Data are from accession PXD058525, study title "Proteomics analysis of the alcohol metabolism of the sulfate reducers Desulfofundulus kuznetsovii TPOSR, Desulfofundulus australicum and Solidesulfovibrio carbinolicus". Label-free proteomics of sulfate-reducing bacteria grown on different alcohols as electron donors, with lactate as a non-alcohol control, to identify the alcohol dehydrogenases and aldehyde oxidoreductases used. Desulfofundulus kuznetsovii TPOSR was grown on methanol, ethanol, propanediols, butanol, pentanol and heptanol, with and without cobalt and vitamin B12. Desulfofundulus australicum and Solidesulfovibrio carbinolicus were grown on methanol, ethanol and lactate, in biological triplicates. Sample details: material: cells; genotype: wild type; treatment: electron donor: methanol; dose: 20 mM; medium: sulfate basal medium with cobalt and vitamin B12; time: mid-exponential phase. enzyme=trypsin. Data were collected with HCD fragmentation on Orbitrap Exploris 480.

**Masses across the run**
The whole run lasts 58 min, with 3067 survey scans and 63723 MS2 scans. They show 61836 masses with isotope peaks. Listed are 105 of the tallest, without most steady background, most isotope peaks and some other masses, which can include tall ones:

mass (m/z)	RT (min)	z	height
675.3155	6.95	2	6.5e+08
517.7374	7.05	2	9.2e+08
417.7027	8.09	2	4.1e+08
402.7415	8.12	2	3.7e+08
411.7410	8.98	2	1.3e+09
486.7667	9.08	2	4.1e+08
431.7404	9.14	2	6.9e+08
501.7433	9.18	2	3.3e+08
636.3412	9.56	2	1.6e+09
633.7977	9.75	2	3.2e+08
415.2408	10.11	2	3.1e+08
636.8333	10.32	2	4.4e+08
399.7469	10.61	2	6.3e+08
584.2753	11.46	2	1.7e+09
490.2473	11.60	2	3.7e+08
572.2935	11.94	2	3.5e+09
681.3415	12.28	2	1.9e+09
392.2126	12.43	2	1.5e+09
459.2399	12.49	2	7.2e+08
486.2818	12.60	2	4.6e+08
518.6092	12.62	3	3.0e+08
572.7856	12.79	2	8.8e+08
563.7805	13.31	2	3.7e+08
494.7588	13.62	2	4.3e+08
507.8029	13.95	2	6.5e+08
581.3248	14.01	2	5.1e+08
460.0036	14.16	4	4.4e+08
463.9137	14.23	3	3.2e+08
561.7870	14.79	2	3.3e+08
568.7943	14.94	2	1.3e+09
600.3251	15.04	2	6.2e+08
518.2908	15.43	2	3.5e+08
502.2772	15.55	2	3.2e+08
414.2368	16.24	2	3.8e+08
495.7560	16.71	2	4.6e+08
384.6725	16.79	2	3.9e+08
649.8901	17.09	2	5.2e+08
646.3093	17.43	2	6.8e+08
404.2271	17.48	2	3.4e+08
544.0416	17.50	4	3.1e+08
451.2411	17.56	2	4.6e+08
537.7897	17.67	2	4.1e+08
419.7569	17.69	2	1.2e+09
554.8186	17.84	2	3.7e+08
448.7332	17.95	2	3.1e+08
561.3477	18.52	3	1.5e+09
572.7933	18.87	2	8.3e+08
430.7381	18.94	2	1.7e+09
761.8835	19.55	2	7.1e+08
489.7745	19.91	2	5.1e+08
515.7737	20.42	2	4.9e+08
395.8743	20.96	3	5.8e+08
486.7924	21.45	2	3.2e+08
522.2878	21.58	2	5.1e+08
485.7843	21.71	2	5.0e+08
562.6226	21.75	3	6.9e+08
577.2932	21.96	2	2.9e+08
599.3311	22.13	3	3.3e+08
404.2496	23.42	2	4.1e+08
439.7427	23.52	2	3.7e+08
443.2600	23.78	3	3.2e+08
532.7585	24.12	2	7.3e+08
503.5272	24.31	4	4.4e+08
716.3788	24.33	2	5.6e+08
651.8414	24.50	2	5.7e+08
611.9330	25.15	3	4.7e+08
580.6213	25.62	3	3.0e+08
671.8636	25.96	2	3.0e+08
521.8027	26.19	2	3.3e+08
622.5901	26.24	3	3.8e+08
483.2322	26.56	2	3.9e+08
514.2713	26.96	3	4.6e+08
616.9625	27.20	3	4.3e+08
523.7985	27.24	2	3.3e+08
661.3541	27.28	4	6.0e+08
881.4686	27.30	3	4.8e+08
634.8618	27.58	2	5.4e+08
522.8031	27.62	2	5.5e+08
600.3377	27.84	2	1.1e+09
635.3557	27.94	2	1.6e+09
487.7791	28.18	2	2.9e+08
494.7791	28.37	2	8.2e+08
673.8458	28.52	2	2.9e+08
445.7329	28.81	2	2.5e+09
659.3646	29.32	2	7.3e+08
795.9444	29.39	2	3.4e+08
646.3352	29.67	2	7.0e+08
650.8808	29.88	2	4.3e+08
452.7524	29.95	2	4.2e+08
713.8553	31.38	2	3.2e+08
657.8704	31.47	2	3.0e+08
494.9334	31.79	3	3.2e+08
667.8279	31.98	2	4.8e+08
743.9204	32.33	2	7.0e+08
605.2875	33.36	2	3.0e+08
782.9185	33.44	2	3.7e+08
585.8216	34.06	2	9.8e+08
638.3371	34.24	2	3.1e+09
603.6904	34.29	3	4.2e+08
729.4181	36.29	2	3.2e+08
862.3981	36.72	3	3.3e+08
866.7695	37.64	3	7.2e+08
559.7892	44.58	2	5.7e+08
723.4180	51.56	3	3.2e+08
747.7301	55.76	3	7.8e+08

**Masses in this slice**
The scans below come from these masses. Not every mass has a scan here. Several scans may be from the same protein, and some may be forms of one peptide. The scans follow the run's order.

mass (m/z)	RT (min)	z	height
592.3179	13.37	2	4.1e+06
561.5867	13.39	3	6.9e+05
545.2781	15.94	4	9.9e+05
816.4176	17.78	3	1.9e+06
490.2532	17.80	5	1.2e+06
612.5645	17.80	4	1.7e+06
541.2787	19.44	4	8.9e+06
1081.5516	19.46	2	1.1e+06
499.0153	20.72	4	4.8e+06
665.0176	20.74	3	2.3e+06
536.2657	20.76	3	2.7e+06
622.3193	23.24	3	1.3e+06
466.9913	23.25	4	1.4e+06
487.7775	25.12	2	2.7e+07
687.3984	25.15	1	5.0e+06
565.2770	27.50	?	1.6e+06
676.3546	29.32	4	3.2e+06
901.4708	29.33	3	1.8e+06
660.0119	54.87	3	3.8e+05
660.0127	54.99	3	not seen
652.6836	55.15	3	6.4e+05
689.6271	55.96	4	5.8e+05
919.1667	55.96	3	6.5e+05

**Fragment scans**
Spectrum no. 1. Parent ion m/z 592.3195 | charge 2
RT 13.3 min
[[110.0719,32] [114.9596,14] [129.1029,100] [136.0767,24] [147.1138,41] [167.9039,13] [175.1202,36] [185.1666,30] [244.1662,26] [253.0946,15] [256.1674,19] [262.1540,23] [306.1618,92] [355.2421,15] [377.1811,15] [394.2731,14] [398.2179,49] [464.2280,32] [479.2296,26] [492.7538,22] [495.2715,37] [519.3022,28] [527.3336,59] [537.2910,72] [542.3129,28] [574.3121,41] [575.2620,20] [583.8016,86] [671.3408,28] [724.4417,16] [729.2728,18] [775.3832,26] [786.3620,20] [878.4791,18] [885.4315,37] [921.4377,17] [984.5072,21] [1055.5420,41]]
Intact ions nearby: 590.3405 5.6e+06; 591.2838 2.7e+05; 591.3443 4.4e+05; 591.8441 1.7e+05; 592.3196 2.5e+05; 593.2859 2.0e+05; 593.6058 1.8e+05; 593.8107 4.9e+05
Peak labels: 175.1202 = y1; 306.1618 = y2; 671.3408 = y5; 786.3620 = y6; 885.4315 = y7; 984.5072 = y8; 492.7538 = y8 2+; 1055.5420 = y9; 878.4791 = b8; 583.8016 = p-NH3 2+; 110.0719 = imm(H)
Top candidate: KAVVDHIDMR
Est. probability: 99%
Other possibilities: none found
From: Multidrug ABC transporter ATP-binding protein (C3Y92_11040, A0A4P6HR41, Solidesulfovibrio carbinolicus)

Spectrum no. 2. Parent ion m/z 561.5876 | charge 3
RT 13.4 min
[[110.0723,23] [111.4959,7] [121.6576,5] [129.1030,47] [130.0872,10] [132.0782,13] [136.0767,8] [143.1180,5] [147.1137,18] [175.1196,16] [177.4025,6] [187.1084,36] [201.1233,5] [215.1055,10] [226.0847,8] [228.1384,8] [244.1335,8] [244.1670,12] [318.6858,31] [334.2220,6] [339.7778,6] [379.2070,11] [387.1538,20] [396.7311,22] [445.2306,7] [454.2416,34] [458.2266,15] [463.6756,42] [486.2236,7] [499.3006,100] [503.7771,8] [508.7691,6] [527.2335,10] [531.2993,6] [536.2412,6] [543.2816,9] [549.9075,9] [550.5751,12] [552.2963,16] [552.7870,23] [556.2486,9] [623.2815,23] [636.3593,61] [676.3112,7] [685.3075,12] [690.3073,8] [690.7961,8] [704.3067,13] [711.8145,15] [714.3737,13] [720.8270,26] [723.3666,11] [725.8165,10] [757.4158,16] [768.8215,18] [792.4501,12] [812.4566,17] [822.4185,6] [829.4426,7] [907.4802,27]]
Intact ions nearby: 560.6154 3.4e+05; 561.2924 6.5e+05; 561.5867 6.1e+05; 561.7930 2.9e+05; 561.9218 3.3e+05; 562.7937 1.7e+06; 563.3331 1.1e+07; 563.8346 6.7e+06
Peak labels: 147.1137 = y1; 757.4158 = y7; 379.2070 = y7 2+; 685.3075 = y12 2+; 720.8270 = y13 2+; 463.6756 = b8 2+; 704.3067 = b13 2+; 768.8215 = b14 2+; 129.1030 = y1-H2O; 130.0872 = y1-NH3; 676.3112 = y12-H2O 2+; 711.8145 = y13-H2O 2+; 226.0847 = b2-NH3
Top candidate: NQAMEEGKPEAIAEK plus a calcium ion in place of two protons (+37.947 Da), site not determined
Est. probability: 40%
Other possibilities: none found
From: Elongation factor Ts (tsf, A0A4V0YQI2, Solidesulfovibrio carbinolicus), if the peptide is right

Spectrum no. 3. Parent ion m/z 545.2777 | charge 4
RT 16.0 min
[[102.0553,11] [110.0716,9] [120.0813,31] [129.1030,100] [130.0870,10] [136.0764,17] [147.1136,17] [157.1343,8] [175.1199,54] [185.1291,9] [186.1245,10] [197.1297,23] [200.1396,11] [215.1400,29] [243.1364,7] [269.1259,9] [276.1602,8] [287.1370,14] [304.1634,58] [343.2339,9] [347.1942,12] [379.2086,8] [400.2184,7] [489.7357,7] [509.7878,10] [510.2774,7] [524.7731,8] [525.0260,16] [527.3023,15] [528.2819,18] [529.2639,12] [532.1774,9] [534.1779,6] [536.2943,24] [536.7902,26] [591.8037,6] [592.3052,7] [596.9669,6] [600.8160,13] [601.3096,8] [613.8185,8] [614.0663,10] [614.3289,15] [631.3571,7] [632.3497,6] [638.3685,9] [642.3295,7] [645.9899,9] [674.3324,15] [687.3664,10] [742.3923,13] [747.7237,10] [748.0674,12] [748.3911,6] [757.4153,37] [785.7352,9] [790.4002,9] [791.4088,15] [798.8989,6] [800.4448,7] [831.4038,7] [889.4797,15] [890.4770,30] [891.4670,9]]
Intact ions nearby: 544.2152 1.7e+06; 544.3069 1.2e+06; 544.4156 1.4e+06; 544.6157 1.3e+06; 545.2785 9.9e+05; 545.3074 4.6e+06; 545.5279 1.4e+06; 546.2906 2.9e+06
Peak labels: 147.1136 = y1; 276.1602 = y2; 347.1942 = y3; 757.4153 = y7; 379.2086 = y7 2+; 536.2943 = y10 2+; 600.8160 = y11 2+; 674.3324 = y12 2+; 596.9669 = y16 3+; 645.9899 = y17 3+; 243.1364 = b2; 632.3497 = b5; 489.7357 = b8 2+; 129.1030 = y1-H2O; 130.0870 = y1-NH3; 591.8037 = y11-H2O 2+; 592.3052 = y11-NH3 2+; 642.3295 = y12-CH4SO 2+; 614.3289 = b5-H2O; 742.3923 = b6-H2O; 102.0553 = a1; 215.1400 = a2; 120.0813 = imm(F)
Top candidate: EIFKNQAM[Oxidation]EEGKPEAIAEK
Est. probability: 99%
Other possibilities: none found
From: Elongation factor Ts (tsf, A0A4V0YQI2, Solidesulfovibrio carbinolicus)

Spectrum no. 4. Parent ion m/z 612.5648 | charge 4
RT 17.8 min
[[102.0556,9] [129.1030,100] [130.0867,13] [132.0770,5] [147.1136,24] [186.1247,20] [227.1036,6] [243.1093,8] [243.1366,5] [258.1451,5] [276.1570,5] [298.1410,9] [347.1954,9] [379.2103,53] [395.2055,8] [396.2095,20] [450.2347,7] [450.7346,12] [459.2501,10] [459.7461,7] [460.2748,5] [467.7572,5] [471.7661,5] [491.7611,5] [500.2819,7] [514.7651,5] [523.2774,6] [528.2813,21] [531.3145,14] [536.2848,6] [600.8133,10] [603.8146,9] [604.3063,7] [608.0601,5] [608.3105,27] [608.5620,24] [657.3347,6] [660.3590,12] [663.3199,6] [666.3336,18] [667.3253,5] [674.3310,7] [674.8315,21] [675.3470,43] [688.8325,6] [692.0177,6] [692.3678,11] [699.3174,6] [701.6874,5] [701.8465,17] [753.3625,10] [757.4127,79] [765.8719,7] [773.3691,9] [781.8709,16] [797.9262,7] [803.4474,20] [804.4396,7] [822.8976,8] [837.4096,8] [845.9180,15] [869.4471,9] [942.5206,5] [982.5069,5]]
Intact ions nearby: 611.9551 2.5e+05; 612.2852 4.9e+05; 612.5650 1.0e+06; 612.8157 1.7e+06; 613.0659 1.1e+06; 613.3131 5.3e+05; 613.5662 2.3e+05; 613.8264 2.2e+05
Against scan 3, this peptide measures about 269.15 Da heavier. Shared peaks include that scan's y1, y2, y3, y7, y7 2+, y10 2+ and y11 2+.
Peak labels: 147.1136 = y1; 276.1570 = y2; 347.1954 = y3; 460.2748 = y4; 531.3145 = y5; 660.3590 = y6; 757.4127 = y7; 379.2103 = y7 2+; 942.5206 = y9; 471.7661 = y9 2+; 536.2848 = y10 2+; 600.8133 = y11 2+; 666.3336 = y12 2+; 701.8465 = y13 2+; 765.8719 = y14 2+; 822.8976 = y15 2+; 528.2813 = b4; 675.3470 = b5; 803.4474 = b6; 459.2501 = b7 2+; 523.2774 = b8 2+; 688.8325 = b11 2+; 753.3625 = b12 2+; 781.8709 = b13 2+; 845.9180 = b14 2+; 663.3199 = b17 3+; 129.1030 = y1-H2O; 130.0867 = y1-NH3; 258.1451 = y2-H2O; 657.3347 = b5-H2O; 450.2347 = b7-H2O 2+; 450.7346 = b7-NH3 2+; 514.7651 = b8-NH3 2+; 773.3691 = b13-NH3 2+; 837.4096 = b14-NH3 2+; 102.0556 = a1; 500.2819 = a4; 608.0601 = p-H2O 4+; 608.3105 = p-NH3 4+; 186.1247 = internal GK; 227.1036 = internal PE; 243.1093 = internal NQ; 243.1366 = internal EI; 298.1410 = internal PEA; 608.5620 = p-NH3 4+ iso1
Top candidate: EREIFKNQAMEEGKPEAIAEK
Est. probability: 99%
Other possibilities: none found
From: Elongation factor Ts (tsf, A0A4V0YQI2, Solidesulfovibrio carbinolicus)

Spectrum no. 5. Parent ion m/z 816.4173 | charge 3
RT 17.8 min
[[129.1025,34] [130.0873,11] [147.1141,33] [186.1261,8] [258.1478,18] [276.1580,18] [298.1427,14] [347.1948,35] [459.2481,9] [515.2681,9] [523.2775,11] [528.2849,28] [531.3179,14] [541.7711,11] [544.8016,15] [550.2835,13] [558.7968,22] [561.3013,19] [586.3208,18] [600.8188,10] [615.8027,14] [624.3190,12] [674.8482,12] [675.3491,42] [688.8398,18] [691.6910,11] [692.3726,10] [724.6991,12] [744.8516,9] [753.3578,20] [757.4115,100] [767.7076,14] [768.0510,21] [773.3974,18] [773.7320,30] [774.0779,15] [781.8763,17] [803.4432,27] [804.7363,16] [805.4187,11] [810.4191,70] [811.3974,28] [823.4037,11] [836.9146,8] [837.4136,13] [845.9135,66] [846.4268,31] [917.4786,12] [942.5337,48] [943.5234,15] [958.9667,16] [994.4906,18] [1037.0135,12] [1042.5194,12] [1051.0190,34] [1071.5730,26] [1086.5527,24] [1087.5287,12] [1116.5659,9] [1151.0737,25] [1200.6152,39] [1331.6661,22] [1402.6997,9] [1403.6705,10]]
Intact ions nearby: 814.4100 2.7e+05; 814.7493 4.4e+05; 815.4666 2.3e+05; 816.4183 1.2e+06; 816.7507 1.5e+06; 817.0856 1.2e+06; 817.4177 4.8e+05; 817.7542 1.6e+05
Same neutral mass as scan 4, at another charge and at about the same time. Shared peaks include that scan's b14 2+, y1, y2, y3, y5, y7, y9 and y11 2+.
Peak labels: 147.1141 = y1; 276.1580 = y2; 347.1948 = y3; 531.3179 = y5; 757.4115 = y7; 942.5337 = y9; 1071.5730 = y10; 1200.6152 = y11; 600.8188 = y11 2+; 1331.6661 = y12; 1402.6997 = y13; 528.2849 = b4; 675.3491 = b5; 803.4432 = b6; 917.4786 = b7; 459.2481 = b7 2+; 523.2775 = b8 2+; 558.7968 = b9 2+; 624.3190 = b10 2+; 688.8398 = b11 2+; 753.3578 = b12 2+; 781.8763 = b13 2+; 845.9135 = b14 2+; 958.9667 = b16 2+; 994.4906 = b17 2+; 1051.0190 = b18 2+; 1086.5527 = b19 2+; 1151.0737 = b20 2+; 129.1025 = y1-H2O; 130.0873 = y1-NH3; 258.1478 = y2-H2O; 550.2835 = b9-NH3 2+; 615.8027 = b10-NH3 2+; 744.8516 = b12-NH3 2+; 836.9146 = b14-H2O 2+; 837.4136 = b14-NH3 2+; 1042.5194 = b18-NH3 2+; 810.4191 = p-H2O 3+; 186.1261 = internal GK; 298.1427 = internal PEA
Top candidate: EREIFKNQAMEEGKPEAIAEK
Est. probability: 99%
Other possibilities: none found
From: Elongation factor Ts (tsf, A0A4V0YQI2, Solidesulfovibrio carbinolicus)

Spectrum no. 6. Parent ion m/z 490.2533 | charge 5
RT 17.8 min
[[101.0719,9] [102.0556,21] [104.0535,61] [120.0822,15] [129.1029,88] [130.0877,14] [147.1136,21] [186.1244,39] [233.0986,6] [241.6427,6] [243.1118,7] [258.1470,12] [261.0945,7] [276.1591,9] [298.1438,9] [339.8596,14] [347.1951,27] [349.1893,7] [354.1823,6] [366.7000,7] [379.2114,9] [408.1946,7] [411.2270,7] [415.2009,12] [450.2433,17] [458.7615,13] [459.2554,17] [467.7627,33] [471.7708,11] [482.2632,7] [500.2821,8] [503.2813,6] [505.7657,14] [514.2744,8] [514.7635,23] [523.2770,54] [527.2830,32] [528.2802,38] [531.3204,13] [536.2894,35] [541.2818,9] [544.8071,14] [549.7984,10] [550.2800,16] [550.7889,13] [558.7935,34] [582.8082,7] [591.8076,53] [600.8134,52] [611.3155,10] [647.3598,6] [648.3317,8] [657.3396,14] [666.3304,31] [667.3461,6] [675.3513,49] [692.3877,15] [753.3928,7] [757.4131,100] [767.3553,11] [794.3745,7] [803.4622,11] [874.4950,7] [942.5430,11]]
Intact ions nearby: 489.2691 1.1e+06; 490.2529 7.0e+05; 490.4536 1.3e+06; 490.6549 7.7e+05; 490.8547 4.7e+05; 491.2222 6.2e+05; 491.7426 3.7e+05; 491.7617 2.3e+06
The same neutral mass as scan 4, in a different charge state and at about the same time. Shared peaks include that scan's y3, y5, y7, y7 2+, y9 2+, y10 2+, y11 2+ and y12 2+.
Peak labels: 147.1136 = y1; 276.1591 = y2; 347.1951 = y3; 531.3204 = y5; 757.4131 = y7; 379.2114 = y7 2+; 942.5430 = y9; 471.7708 = y9 2+; 536.2894 = y10 2+; 600.8134 = y11 2+; 666.3304 = y12 2+; 415.2009 = b3; 528.2802 = b4; 675.3513 = b5; 803.4622 = b6; 459.2554 = b7 2+; 523.2770 = b8 2+; 349.1893 = b8 3+; 558.7935 = b9 2+; 129.1029 = y1-H2O; 130.0877 = y1-NH3; 258.1470 = y2-H2O; 527.2830 = y10-H2O 2+; 591.8076 = y11-H2O 2+; 657.3396 = b5-H2O; 450.2433 = b7-H2O 2+; 514.2744 = b8-H2O 2+; 514.7635 = b8-NH3 2+; 549.7984 = b9-H2O 2+; 550.2800 = b9-NH3 2+; 102.0556 = a1; 647.3598 = a5; 186.1244 = internal GK; 233.0986 = internal ME-CO; 243.1118 = internal NQ; 261.0945 = internal ME; 298.1438 = internal PEA; 411.2270 = internal PEAI; 482.2632 = internal PEAIA; 101.0719 = imm(Q); 104.0535 = imm(M); 120.0822 = imm(F)
Top candidate: EREIFKNQAMEEGKPEAIAEK
Est. probability: 99%
Other possibilities: none found
From: Elongation factor Ts (tsf, A0A4V0YQI2, Solidesulfovibrio carbinolicus)

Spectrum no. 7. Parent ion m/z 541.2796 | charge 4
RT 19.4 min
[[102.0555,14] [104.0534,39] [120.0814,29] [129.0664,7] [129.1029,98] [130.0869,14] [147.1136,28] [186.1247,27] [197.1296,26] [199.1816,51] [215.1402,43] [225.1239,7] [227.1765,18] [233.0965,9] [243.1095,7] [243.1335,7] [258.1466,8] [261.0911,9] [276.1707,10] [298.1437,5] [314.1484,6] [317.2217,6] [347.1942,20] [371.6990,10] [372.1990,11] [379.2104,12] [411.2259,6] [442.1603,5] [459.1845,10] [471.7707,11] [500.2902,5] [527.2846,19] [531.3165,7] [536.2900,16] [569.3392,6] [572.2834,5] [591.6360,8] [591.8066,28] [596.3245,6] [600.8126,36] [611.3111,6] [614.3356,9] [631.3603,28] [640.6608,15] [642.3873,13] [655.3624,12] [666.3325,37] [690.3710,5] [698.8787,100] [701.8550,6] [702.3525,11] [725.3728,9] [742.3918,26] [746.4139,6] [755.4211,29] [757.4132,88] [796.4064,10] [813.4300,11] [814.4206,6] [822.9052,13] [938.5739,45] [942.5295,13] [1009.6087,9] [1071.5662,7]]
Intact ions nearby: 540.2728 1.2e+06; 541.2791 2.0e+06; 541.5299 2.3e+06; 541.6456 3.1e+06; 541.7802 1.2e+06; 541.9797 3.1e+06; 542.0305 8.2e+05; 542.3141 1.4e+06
Against scan 3, this peptide measures about 15.99 Da lighter. The peaks in common include scan 3's b2, y1, y3, y7, y7 2+, y10 2+ and y11 2+. Moved by the same mass, divided by the ion's charge: that scan's y12 2+ to 666.3325, y16 3+ to 591.6360, y17 3+ to 640.6608.
Peak labels: 147.1136 = y1; 347.1942 = y3; 531.3165 = y5; 757.4132 = y7; 379.2104 = y7 2+; 942.5295 = y9; 471.7707 = y9 2+; 1071.5662 = y10; 536.2900 = y10 2+; 600.8126 = y11 2+; 666.3325 = y12 2+; 701.8550 = y13 2+; 822.9052 = y15 2+; 591.6360 = y16 3+; 640.6608 = y17 3+; 243.1335 = b2; 129.1029 = y1-H2O; 130.0869 = y1-NH3; 258.1466 = y2-H2O; 527.2846 = y10-H2O 2+; 591.8066 = y11-H2O 2+; 225.1239 = b2-H2O; 500.2902 = b4-H2O; 614.3356 = b5-H2O; 742.3918 = b6-H2O; 371.6990 = b6-H2O 2+; 813.4300 = b7-H2O; 814.4206 = b7-NH3; 102.0555 = a1; 215.1402 = a2; 186.1247 = internal GK; 233.0965 = internal ME-CO; 243.1095 = internal NQ; 261.0911 = internal ME; 276.1707 = internal FK; 298.1437 = internal PEA; 314.1484 = internal NQA; 411.2259 = internal PEAI; 611.3111 = internal PEAIAE; 104.0534 = imm(M); 120.0814 = imm(F)
Top candidate: EIFKNQAMEEGKPEAIAEK
Est. probability: 99%
Other possibilities: none found
From: Elongation factor Ts (tsf, A0A4V0YQI2, Solidesulfovibrio carbinolicus)
Likely co-fragmented peptide: ILSGDQAPAKPLDAVK, 3+, precursor 541.65. Ions: 227.1765 = b2; 317.2217 = y3; 642.3873 = y6; 938.5739 = y9; 1009.6087 = y10

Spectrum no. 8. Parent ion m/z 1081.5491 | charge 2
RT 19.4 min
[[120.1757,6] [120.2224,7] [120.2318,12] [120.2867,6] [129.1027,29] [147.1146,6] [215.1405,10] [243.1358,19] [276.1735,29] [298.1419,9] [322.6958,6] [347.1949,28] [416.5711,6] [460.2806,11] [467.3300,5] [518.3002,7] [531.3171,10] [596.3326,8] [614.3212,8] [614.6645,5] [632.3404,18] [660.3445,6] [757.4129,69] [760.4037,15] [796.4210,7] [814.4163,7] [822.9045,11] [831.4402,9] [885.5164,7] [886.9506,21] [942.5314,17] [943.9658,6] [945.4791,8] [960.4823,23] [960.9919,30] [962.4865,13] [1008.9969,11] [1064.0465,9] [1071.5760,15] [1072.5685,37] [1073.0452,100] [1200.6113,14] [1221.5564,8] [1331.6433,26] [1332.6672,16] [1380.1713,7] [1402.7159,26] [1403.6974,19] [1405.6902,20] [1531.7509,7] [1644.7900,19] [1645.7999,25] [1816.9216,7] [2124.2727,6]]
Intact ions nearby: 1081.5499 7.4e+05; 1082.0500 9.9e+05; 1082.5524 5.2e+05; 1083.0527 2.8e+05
Same neutral mass as scan 7, at another charge and at about the same time. The peaks in common include scan 7's b2, y1, y3, y5, y7, y9, y10 and y15 2+.
Peak labels: 147.1146 = y1; 347.1949 = y3; 460.2806 = y4; 531.3171 = y5; 757.4129 = y7; 885.5164 = y8; 942.5314 = y9; 1071.5760 = y10; 1200.6113 = y11; 1331.6433 = y12; 1402.7159 = y13; 1644.7900 = y15; 822.9045 = y15 2+; 886.9506 = y16 2+; 960.4823 = y17 2+; 243.1358 = b2; 518.3002 = b4; 632.3404 = b5; 760.4037 = b6; 831.4402 = b7; 962.4865 = b8; 1405.6902 = b12; 943.9658 = b17 2+; 129.1027 = y1-H2O; 814.4163 = b7-NH3; 215.1405 = a2; 1073.0452 = p-NH3 2+; 276.1735 = internal FK; 298.1419 = internal PEA; 960.9919 = y17 2+ iso1; 1645.7999 = y15 iso1
Top candidate: EIFKNQAMEEGKPEAIAEK
Est. probability: 99%
Other possibilities: none found
From: Elongation factor Ts (tsf, A0A4V0YQI2, Solidesulfovibrio carbinolicus)

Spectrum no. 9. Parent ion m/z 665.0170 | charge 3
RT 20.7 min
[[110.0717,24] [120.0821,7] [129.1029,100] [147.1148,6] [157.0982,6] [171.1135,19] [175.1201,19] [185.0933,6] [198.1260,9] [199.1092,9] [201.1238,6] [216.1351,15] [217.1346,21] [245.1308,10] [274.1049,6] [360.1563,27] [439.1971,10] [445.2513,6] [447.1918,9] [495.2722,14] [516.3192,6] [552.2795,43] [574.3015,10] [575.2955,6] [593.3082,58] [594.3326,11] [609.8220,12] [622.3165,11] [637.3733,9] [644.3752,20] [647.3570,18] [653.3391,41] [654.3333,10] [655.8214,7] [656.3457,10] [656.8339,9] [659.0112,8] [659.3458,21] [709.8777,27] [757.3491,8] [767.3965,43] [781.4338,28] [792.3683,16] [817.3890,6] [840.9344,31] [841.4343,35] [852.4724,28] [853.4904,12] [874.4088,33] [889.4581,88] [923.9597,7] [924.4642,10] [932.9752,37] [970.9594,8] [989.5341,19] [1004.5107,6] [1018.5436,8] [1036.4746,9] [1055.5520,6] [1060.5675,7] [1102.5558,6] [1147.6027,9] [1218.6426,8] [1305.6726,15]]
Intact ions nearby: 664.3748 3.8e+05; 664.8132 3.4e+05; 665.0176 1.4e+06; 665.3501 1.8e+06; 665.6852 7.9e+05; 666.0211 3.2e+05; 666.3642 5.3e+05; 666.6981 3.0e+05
Peak labels: 175.1201 = y1; 516.3192 = y4; 644.3752 = y5; 781.4338 = y6; 852.4724 = y7; 989.5341 = y8; 495.2722 = y8 2+; 1060.5675 = y9; 1147.6027 = y10; 574.3015 = y10 2+; 1218.6426 = y11; 609.8220 = y11 2+; 1305.6726 = y12; 653.3391 = y12 2+; 709.8777 = y13 2+; 767.3965 = y14 2+; 840.9344 = y15 2+; 889.4581 = y16 2+; 593.3082 = y16 3+; 932.9752 = y17 2+; 622.3165 = y17 3+; 216.1351 = b2; 157.0982 = b3 2+; 1004.5107 = b10; 923.9597 = y17-H2O 2+; 924.4642 = y17-NH3 2+; 198.1260 = b2-H2O; 199.1092 = b2-NH3; 659.0112 = p-H2O 3+; 659.3458 = p-NH3 3+; 185.0933 = internal SP; 201.1238 = internal IS; 217.1346 = internal PF-CO; 245.1308 = internal PF; 360.1563 = internal PFD; 447.1918 = internal SPFD; 110.0717 = imm(H); 120.0821 = imm(F); 841.4343 = y15 2+ iso1
Top candidate: KSPFDISASAHAHQELVR
Est. probability: 99%
Other possibilities: none found
From: Ech hydrogenase subunit EchB (C3Y92_19030, A0A4P6I586, Solidesulfovibrio carbinolicus)

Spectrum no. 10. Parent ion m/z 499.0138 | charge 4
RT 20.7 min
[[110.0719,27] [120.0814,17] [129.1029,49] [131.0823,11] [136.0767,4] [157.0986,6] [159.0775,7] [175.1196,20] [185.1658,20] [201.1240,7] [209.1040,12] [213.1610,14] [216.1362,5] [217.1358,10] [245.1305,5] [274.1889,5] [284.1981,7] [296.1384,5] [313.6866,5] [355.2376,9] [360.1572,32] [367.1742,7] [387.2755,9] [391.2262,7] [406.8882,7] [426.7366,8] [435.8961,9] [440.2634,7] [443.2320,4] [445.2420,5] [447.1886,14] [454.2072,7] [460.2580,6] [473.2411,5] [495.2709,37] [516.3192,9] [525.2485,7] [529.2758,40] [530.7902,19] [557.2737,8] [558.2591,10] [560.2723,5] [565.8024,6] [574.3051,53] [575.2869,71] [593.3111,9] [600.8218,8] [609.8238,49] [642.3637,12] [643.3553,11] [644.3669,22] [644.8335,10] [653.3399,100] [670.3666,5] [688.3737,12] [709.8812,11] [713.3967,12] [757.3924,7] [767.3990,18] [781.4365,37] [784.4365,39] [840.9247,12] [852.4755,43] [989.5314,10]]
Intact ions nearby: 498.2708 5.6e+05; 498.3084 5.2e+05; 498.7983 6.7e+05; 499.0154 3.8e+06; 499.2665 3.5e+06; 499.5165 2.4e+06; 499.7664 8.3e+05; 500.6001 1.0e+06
The same neutral mass as scan 9, at another charge and at about the same time. The peaks in common include scan 9's y8 2+, y10 2+, y11 2+, y12 2+, y13 2+, y14 2+, y15 2+ and y16 3+.
Peak labels: 175.1196 = y1; 274.1889 = y2; 387.2755 = y3; 516.3192 = y4; 644.3669 = y5; 781.4365 = y6; 391.2262 = y6 2+; 852.4755 = y7; 426.7366 = y7 2+; 989.5314 = y8; 495.2709 = y8 2+; 530.7902 = y9 2+; 574.3051 = y10 2+; 609.8238 = y11 2+; 406.8882 = y11 3+; 653.3399 = y12 2+; 435.8961 = y12 3+; 709.8812 = y13 2+; 767.3990 = y14 2+; 840.9247 = y15 2+; 593.3111 = y16 3+; 216.1362 = b2; 157.0986 = b3 2+; 460.2580 = b4; 575.2869 = b5; 688.3737 = b6; 313.6866 = y5-H2O 2+; 600.8218 = y11-H2O 2+; 644.8335 = y12-NH3 2+; 443.2320 = b4-NH3; 557.2737 = b5-H2O; 558.2591 = b5-NH3; 670.3666 = b6-H2O; 757.3924 = b7-H2O; 131.0823 = internal SA-CO; 159.0775 = internal SA; 185.1658 = internal LV-CO; 201.1240 = internal IS; 209.1040 = internal AH; 213.1610 = internal LV; 217.1358 = internal PF-CO; 245.1305 = internal PF; 296.1384 = internal SAH; 360.1572 = internal PFD; 367.1742 = internal ASAH; 447.1886 = internal SPFD; 473.2411 = internal PFDI; 560.2723 = internal PFDIS; 110.0719 = imm(H); 120.0814 = imm(F)
Top candidate: KSPFDISASAHAHQELVR
Est. probability: 99%
Other possibilities: none found
From: Ech hydrogenase subunit EchB (C3Y92_19030, A0A4P6I586, Solidesulfovibrio carbinolicus)

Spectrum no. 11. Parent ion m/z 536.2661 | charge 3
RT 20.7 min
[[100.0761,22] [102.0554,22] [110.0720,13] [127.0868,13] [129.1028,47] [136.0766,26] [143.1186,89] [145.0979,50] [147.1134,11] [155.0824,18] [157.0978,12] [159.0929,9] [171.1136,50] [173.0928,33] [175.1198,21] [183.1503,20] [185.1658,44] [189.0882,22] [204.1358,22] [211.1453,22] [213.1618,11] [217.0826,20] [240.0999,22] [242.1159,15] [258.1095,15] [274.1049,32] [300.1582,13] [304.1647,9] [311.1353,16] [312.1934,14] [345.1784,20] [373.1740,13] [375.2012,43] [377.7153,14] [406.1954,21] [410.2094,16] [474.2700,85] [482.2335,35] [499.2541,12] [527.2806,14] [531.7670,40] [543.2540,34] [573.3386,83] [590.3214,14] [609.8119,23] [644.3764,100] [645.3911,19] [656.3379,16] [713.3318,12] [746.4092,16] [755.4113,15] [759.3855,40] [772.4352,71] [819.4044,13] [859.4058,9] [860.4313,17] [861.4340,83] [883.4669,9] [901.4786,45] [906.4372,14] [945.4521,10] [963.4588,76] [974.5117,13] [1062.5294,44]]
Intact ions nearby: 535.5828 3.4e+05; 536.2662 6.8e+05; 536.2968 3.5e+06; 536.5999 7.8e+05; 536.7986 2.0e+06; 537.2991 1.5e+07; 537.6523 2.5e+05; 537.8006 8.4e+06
Peak labels: 147.1134 = y1; 204.1358 = y2; 406.1954 = y4; 543.2540 = y5; 656.3379 = y6; 819.4044 = y7; 410.2094 = y7 2+; 906.4372 = y8; 963.4588 = y9; 482.2335 = y9 2+; 1062.5294 = y10; 531.7670 = y10 2+; 609.8119 = y12 2+; 173.0928 = b2; 129.1028 = y1-H2O; 945.4521 = y9-H2O; 155.0824 = b2-H2O; 242.1159 = b3-H2O; 145.0979 = a2; 274.1049 = internal SEG; 373.1740 = internal SEGV; 102.0554 = imm(E); 110.0720 = imm(H); 136.0766 = imm(Y)
Top candidate: ATSEGVVGSYIHSN[Deamidated]GK
Est. probability: 95%
Other possibilities: none found
From: Elongation factor Ts (tsf, A0A4V0YQI2, Solidesulfovibrio carbinolicus)

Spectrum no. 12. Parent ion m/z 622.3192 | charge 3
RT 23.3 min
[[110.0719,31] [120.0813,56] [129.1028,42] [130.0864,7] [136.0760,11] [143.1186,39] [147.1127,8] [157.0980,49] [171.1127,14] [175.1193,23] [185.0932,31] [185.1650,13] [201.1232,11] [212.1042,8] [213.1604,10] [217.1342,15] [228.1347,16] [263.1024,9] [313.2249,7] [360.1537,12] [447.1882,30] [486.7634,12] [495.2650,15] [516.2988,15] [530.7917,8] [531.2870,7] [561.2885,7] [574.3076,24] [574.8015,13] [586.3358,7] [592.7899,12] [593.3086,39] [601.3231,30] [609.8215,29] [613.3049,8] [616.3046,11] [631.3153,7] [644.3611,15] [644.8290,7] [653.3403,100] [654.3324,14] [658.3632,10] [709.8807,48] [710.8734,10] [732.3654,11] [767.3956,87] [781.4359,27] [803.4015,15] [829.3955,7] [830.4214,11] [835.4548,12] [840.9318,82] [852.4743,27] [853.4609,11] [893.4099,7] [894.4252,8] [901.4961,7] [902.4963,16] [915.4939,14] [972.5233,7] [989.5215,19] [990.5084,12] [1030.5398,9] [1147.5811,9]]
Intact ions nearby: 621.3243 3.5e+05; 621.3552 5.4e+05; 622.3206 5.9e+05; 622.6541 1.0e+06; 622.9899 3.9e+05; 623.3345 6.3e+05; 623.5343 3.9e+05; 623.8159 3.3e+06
Compared with scan 10, the neutral mass is about 128.09 Da lighter. Shared peaks include that scan's y9 2+, y10 2+, y11 2+, y12 2+, y13 2+, y14 2+, y15 2+ and y16 3+. Shifted by that mass: that scan's b5 to 447.1882 (b4 here).
Peak labels: 175.1193 = y1; 781.4359 = y6; 852.4743 = y7; 989.5215 = y8; 495.2650 = y8 2+; 530.7917 = y9 2+; 574.3076 = y10 2+; 609.8215 = y11 2+; 653.3403 = y12 2+; 709.8807 = y13 2+; 767.3956 = y14 2+; 840.9318 = y15 2+; 593.3086 = y16 3+; 185.0932 = b2; 447.1882 = b4; 835.4548 = y7-NH3; 486.7634 = y8-NH3 2+; 644.8290 = y12-NH3 2+; 157.0980 = a2; 616.3046 = p-H2O 3+; 185.1650 = internal LV-CO; 201.1232 = internal IS; 213.1604 = internal LV; 263.1024 = internal FD; 360.1537 = internal PFD; 631.3153 = internal PFDISA; 110.0719 = imm(H); 120.0813 = imm(F)
Top candidate: SPFDISASAHAHQELVR
Est. probability: 99%
Other possibilities: none found
From: Ech hydrogenase subunit EchB (C3Y92_19030, A0A4P6I586, Solidesulfovibrio carbinolicus)

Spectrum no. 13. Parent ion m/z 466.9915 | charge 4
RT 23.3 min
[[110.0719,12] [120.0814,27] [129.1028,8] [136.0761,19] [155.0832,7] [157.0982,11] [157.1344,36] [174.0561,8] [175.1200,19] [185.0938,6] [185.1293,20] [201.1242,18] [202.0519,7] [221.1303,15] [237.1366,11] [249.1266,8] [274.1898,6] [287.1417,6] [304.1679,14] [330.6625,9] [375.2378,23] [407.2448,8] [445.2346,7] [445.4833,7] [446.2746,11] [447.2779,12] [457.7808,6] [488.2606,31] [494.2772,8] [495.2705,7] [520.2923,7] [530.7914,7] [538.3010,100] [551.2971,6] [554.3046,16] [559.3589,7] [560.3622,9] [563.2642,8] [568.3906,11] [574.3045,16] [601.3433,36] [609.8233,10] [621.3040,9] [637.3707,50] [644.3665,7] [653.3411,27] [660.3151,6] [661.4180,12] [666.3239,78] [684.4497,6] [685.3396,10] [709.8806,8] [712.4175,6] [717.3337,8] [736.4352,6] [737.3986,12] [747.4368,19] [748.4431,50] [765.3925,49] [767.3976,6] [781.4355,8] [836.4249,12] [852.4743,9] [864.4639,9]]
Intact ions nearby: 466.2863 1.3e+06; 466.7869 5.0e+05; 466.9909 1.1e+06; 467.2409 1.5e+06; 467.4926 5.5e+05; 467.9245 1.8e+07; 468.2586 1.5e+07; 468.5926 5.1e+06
The same neutral mass as scan 12, at another charge and at about the same time. Shared peaks include scan 12's y7, y8 2+, y9 2+, y10 2+, y11 2+, y12 2+, y13 2+ and y14 2+.
Peak labels: 175.1200 = y1; 274.1898 = y2; 781.4355 = y6; 852.4743 = y7; 495.2705 = y8 2+; 530.7914 = y9 2+; 574.3045 = y10 2+; 609.8233 = y11 2+; 653.3411 = y12 2+; 709.8806 = y13 2+; 767.3976 = y14 2+; 445.2346 = y16 4+; 185.0938 = b2; 157.0982 = a2; 304.1679 = a3; 110.0719 = imm(H); 120.0814 = imm(F); 445.4833 = y16 4+ iso1
Top candidate: SPFDISASAHAHQELVR
Est. probability: 99%
Other possibilities: none found
From: Ech hydrogenase subunit EchB (C3Y92_19030, A0A4P6I586, Solidesulfovibrio carbinolicus)
Likely co-fragmented peptide: HVGLSGDVVYTVR, 3+, precursor 467.92. Ions: 237.1366 = b2; 375.2378 = y3; 407.2448 = b4; 494.2772 = b5; 538.3010 = y4; 551.2971 = b6; 637.3707 = y5; 666.3239 = b7; 736.4352 = y6; 765.3925 = b8; 864.4639 = b9

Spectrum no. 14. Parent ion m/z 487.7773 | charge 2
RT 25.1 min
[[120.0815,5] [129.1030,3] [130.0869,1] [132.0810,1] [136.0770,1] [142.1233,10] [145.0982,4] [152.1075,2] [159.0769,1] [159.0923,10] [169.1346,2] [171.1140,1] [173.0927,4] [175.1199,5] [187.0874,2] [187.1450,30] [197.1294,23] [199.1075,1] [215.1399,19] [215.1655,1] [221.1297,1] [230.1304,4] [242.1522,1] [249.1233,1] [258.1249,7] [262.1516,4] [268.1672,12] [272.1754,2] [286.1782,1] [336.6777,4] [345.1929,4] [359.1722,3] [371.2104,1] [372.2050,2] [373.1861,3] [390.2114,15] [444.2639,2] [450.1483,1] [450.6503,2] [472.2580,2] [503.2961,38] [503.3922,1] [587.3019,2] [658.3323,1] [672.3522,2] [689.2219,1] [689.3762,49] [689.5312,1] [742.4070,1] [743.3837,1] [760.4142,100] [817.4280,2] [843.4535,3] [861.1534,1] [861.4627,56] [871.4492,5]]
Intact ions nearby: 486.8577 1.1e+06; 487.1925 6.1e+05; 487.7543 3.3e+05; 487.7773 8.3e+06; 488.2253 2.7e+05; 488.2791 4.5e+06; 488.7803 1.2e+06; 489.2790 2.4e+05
Peak labels: 175.1199 = y1; 262.1516 = y2; 390.2114 = y3; 503.2961 = y4; 689.3762 = y5; 345.1929 = y5 2+; 760.4142 = y6; 861.4627 = y7; 215.1399 = b2; 286.1782 = b3; 472.2580 = b4; 372.2050 = y3-H2O; 373.1861 = y3-NH3; 672.3522 = y5-NH3; 336.6777 = y5-NH3 2+; 742.4070 = y6-H2O; 743.3837 = y6-NH3; 843.4535 = y7-H2O; 197.1294 = b2-H2O; 268.1672 = b3-H2O; 187.1450 = a2; 444.2639 = a4; 145.0982 = internal TA-CO; 173.0927 = internal TA; 230.1304 = internal AW-CO; 242.1522 = internal LQ; 258.1249 = internal AW; 359.1722 = internal TAW; 371.2104 = internal AWL; 159.0923 = imm(W)
Top candidate: ITAWLQSR
Est. probability: 99%
Other possibilities: none found
From: Ech hydrogenase subunit EchB (C3Y92_19030, A0A4P6I586, Solidesulfovibrio carbinolicus)

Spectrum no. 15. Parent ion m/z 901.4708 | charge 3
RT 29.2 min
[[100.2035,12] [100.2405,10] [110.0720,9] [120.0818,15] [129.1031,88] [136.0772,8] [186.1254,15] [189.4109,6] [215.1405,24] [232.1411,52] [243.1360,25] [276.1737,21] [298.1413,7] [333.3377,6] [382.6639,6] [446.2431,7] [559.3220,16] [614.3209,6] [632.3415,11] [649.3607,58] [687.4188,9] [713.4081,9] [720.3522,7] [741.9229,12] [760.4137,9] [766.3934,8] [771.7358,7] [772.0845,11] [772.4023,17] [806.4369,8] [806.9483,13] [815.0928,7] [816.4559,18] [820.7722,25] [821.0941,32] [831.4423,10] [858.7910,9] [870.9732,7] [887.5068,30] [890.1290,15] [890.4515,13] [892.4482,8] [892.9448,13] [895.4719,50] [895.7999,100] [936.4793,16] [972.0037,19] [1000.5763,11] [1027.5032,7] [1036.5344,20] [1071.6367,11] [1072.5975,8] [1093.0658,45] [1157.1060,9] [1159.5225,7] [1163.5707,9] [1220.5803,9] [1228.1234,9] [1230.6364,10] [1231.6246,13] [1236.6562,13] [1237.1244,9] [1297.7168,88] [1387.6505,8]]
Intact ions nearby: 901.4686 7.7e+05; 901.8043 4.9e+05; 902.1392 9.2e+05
Against scan 7, the neutral mass is about 540.30 Da heavier. Recurring here: that scan's b2. Moved by the same mass, divided by the ion's charge: that scan's y1 to 687.4188 (y6 here), y3 to 887.5068 (y8 here), y5 to 1071.6367 (y10 here), y7 to 1297.7168 (y12 here), y7 2+ to 649.3607 (y12 2+ here).
Peak labels: 232.1411 = y2; 446.2431 = y4; 559.3220 = y5; 687.4188 = y6; 816.4559 = y7; 887.5068 = y8; 1000.5763 = y9; 1071.6367 = y10; 1297.7168 = y12; 649.3607 = y12 2+; 713.4081 = y13 2+; 741.9229 = y14 2+; 806.4369 = y15 2+; 870.9732 = y16 2+; 936.4793 = y17 2+; 972.0037 = y18 2+; 1093.0658 = y20 2+; 1157.1060 = y21 2+; 771.7358 = y21 3+; 1230.6364 = y22 2+; 243.1360 = b2; 632.3415 = b5; 760.4137 = b6; 831.4423 = b7; 1220.5803 = b10; 1027.5032 = y19-NH3 2+; 614.3209 = b5-H2O; 1387.6505 = b12-H2O; 215.1405 = a2; 895.4719 = p-H2O 3+; 895.7999 = p-NH3 3+; 186.1254 = internal GK; 276.1737 = internal FK; 298.1413 = internal PEA; 120.0818 = imm(F)
Top candidate: EIFKNQAMEEGKPEAIAEKIVDGR
Est. probability: 99%
Other possibilities: none found
From: Elongation factor Ts (tsf, A0A4V0YQI2, Solidesulfovibrio carbinolicus)

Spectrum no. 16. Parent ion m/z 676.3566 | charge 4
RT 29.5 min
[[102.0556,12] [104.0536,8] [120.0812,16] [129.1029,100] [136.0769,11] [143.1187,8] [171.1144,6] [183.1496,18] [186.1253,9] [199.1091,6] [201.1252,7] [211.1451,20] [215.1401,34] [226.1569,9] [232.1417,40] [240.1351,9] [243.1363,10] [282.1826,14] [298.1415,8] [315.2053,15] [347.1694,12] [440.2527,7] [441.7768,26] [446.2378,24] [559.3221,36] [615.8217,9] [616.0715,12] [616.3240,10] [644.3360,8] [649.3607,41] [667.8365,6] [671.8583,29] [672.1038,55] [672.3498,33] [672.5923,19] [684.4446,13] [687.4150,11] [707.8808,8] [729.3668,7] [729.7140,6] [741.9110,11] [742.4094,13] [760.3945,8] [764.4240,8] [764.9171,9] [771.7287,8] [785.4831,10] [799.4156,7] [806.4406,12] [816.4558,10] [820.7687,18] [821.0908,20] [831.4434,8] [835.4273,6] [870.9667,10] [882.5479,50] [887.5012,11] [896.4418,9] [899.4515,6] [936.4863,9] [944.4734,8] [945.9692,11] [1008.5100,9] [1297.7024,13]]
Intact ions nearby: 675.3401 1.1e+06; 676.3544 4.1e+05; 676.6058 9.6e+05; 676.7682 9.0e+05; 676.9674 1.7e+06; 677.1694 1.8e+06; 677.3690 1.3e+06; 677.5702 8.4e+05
Same neutral mass as scan 15, in a different charge state and at about the same time. Shared peaks include scan 15's y8, y12, y12 2+, y14 2+, y15 2+, y16 2+, y17 2+ and y21 3+.
Peak labels: 232.1417 = y2; 347.1694 = y3; 446.2378 = y4; 559.3221 = y5; 687.4150 = y6; 816.4558 = y7; 887.5012 = y8; 1297.7024 = y12; 649.3607 = y12 2+; 741.9110 = y14 2+; 806.4406 = y15 2+; 870.9667 = y16 2+; 936.4863 = y17 2+; 771.7287 = y21 3+; 820.7687 = y22 3+; 615.8217 = y22 4+; 243.1363 = b2; 760.3945 = b6; 831.4434 = b7; 1008.5100 = b18 2+; 799.4156 = y7-NH3; 944.4734 = b8-H2O; 899.4515 = b16-H2O 2+; 102.0556 = a1; 215.1401 = a2; 671.8583 = p-H2O 4+; 672.1038 = p-NH3 4+; 186.1253 = internal GK; 226.1569 = internal KP; 298.1415 = internal PEA; 104.0536 = imm(M); 120.0812 = imm(F); 616.0715 = y22 4+ iso1; 616.3240 = y22 4+ iso2; 672.3498 = p-NH3 4+ iso1; 742.4094 = y14 2+ iso1
Top candidate: EIFKNQAMEEGKPEAIAEKIVDGR
Est. probability: 99%
Other possibilities: none found
From: Elongation factor Ts (tsf, A0A4V0YQI2, Solidesulfovibrio carbinolicus)

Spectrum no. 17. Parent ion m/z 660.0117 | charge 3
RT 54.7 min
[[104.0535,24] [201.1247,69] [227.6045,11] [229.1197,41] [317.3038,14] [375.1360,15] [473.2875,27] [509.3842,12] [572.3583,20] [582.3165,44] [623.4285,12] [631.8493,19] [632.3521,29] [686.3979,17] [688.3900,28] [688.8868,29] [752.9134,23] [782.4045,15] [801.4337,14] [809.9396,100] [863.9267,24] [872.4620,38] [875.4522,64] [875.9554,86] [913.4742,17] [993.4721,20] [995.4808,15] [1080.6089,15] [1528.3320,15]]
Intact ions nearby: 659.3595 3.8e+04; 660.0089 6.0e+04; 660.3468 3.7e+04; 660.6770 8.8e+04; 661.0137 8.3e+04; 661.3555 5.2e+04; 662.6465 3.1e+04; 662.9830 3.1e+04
Peak labels: none
Top candidate: no peptide assigned

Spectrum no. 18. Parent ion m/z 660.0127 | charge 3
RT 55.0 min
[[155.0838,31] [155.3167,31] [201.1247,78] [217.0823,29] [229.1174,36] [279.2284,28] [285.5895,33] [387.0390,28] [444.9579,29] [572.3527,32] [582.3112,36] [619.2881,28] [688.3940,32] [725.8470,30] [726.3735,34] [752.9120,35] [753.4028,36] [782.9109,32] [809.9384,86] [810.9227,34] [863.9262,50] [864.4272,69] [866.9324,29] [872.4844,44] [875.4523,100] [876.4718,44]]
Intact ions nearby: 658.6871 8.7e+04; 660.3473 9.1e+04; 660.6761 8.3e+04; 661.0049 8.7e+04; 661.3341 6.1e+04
Peak labels: none
Top candidate: no confident match

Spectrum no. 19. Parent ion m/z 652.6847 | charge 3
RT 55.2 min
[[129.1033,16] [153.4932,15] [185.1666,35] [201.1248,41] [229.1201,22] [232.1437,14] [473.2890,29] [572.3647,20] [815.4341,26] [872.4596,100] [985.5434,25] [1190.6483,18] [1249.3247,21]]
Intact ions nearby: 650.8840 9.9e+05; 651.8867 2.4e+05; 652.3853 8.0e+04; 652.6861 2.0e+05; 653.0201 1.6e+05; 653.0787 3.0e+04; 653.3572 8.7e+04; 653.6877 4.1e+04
Peak labels: 232.1437 = y2; 473.2890 = y4; 815.4341 = y7; 872.4596 = y8; 985.5434 = y9; 229.1201 = b2; 201.1248 = a2
Top candidate: DLMNELVGVIGENVQIGR
Est. probability: 90%
Other possibilities: none found
From: Elongation factor Ts (tsf, A0A4V0YQI2, Solidesulfovibrio carbinolicus)

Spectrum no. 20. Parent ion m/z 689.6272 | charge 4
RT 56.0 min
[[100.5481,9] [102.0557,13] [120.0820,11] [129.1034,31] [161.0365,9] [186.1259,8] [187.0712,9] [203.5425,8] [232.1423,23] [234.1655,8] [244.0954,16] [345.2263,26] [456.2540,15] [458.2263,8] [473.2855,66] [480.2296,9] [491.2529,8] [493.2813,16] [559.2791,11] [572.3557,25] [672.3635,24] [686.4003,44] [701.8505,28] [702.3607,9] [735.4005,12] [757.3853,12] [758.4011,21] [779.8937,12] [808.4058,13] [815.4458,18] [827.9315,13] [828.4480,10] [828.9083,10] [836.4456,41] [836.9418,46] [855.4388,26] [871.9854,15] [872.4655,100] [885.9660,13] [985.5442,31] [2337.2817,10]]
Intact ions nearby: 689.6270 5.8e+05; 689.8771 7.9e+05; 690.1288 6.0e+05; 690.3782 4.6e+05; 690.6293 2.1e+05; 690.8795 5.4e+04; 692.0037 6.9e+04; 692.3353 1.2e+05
Relative to scan 19, this peptide measures about 799.45 Da heavier. Recurring here: that scan's y2, y4, y7, y8 and y9.
Peak labels: 232.1423 = y2; 345.2263 = y3; 473.2855 = y4; 572.3557 = y5; 686.4003 = y6; 815.4458 = y7; 872.4655 = y8; 985.5442 = y9; 493.2813 = y9 2+; 458.2263 = b4; 559.2791 = b5; 672.3635 = b6; 701.8505 = b12 2+; 758.4011 = b13 2+; 836.4456 = b15 2+; 885.9660 = b16 2+; 456.2540 = y4-NH3; 855.4388 = y8-NH3; 827.9315 = b15-NH3 2+; 187.0712 = internal GE; 244.0954 = internal NE; 102.0557 = imm(E); 836.9418 = b15 2+ iso1
Top candidate: DDKVTIKDLMNELVGVIGENVQIGR
Est. probability: 99%
Other possibilities: none found
From: Elongation factor Ts (tsf, A0A4V0YQI2, Solidesulfovibrio carbinolicus)

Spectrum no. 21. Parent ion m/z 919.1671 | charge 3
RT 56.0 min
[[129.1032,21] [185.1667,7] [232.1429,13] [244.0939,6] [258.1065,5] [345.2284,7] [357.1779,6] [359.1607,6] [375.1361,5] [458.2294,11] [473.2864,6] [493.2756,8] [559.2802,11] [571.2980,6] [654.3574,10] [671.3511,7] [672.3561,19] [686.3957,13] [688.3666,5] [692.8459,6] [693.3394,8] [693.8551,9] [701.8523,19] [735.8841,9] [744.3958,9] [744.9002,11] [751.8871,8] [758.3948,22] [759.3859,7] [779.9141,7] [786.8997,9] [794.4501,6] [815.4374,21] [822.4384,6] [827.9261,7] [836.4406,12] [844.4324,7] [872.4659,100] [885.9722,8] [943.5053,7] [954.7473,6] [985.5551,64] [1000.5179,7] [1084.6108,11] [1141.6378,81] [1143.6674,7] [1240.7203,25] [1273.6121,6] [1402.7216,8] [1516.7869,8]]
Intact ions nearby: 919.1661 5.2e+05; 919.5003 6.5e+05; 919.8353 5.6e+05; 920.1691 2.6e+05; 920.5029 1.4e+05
The same neutral mass as scan 20, in a different charge state and at about the same time. The peaks in common include that scan's y2, y3, y4, y6, y7, y8, y9 and y9 2+.
Peak labels: 232.1429 = y2; 345.2284 = y3; 473.2864 = y4; 686.3957 = y6; 815.4374 = y7; 872.4659 = y8; 985.5551 = y9; 493.2756 = y9 2+; 1084.6108 = y10; 1141.6378 = y11; 1240.7203 = y12; 359.1607 = b3; 458.2294 = b4; 559.2802 = b5; 672.3561 = b6; 1402.7216 = b12; 701.8523 = b12 2+; 758.3948 = b13 2+; 836.4406 = b15 2+; 885.9722 = b16 2+; 654.3574 = b6-H2O; 571.2980 = b10-H2O 2+; 692.8459 = b12-H2O 2+; 693.3394 = b12-NH3 2+; 827.9261 = b15-NH3 2+; 244.0939 = internal NE; 357.1779 = internal NEL; 375.1361 = internal MNE
Top candidate: DDKVTIKDLMNELVGVIGENVQIGR
Est. probability: 99%
Other possibilities: none found
From: Elongation factor Ts (tsf, A0A4V0YQI2, Solidesulfovibrio carbinolicus)

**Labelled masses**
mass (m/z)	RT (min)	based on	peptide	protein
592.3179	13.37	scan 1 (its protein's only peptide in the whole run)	KAVVDHIDMR	Multidrug ABC transporter ATP-binding protein (A0A4P6HR41) (rests on one peptide)
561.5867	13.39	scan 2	NQAMEEGKPEAIAEK with a calcium ion in place of two protons (+37.947 Da); the site is not settled (only a guess)	tsf, if the peptide is right
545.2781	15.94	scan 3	EIFKNQAM[Oxidation]EEGKPEAIAEK	tsf
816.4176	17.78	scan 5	EREIFKNQAMEEGKPEAIAEK	tsf
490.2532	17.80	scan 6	EREIFKNQAMEEGKPEAIAEK	tsf
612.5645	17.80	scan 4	EREIFKNQAMEEGKPEAIAEK	tsf
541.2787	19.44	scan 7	EIFKNQAMEEGKPEAIAEK	tsf
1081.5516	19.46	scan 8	EIFKNQAMEEGKPEAIAEK	tsf
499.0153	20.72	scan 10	KSPFDISASAHAHQELVR	Ech hydrogenase subunit EchB (A0A4P6I586)
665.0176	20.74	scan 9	KSPFDISASAHAHQELVR	Ech hydrogenase subunit EchB (A0A4P6I586)
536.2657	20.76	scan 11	ATSEGVVGSYIHSN[Deamidated]GK	tsf
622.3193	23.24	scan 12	SPFDISASAHAHQELVR	Ech hydrogenase subunit EchB (A0A4P6I586)
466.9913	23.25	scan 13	SPFDISASAHAHQELVR	Ech hydrogenase subunit EchB (A0A4P6I586)
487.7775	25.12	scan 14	ITAWLQSR	Ech hydrogenase subunit EchB (A0A4P6I586)
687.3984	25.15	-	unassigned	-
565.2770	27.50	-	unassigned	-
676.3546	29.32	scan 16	EIFKNQAMEEGKPEAIAEKIVDGR	tsf
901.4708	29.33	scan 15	EIFKNQAMEEGKPEAIAEKIVDGR	tsf
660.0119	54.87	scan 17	unassigned	-
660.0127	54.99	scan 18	unassigned	-
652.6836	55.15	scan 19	DLMNELVGVIGENVQIGR	tsf
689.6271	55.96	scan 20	DDKVTIKDLMNELVGVIGENVQIGR	tsf
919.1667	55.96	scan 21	DDKVTIKDLMNELVGVIGENVQIGR	tsf

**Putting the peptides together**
- Scans 3, 4, 5, 6, 7, 8, 11, 15, 16, 19, 20 and 21: 6 peptides of Elongation factor Ts (tsf, A0A4V0YQI2, Solidesulfovibrio carbinolicus). These scans cover residues 56-71, 123-148 and 166-190 of its 200 residues. Scan 2 may belong here too.
- Scans 9, 10, 12, 13 and 14: 3 peptides of Ech hydrogenase subunit EchB (C3Y92_19030, A0A4P6I586, Solidesulfovibrio carbinolicus). These scans cover residues 28-35 and 177-194 of its 282 residues.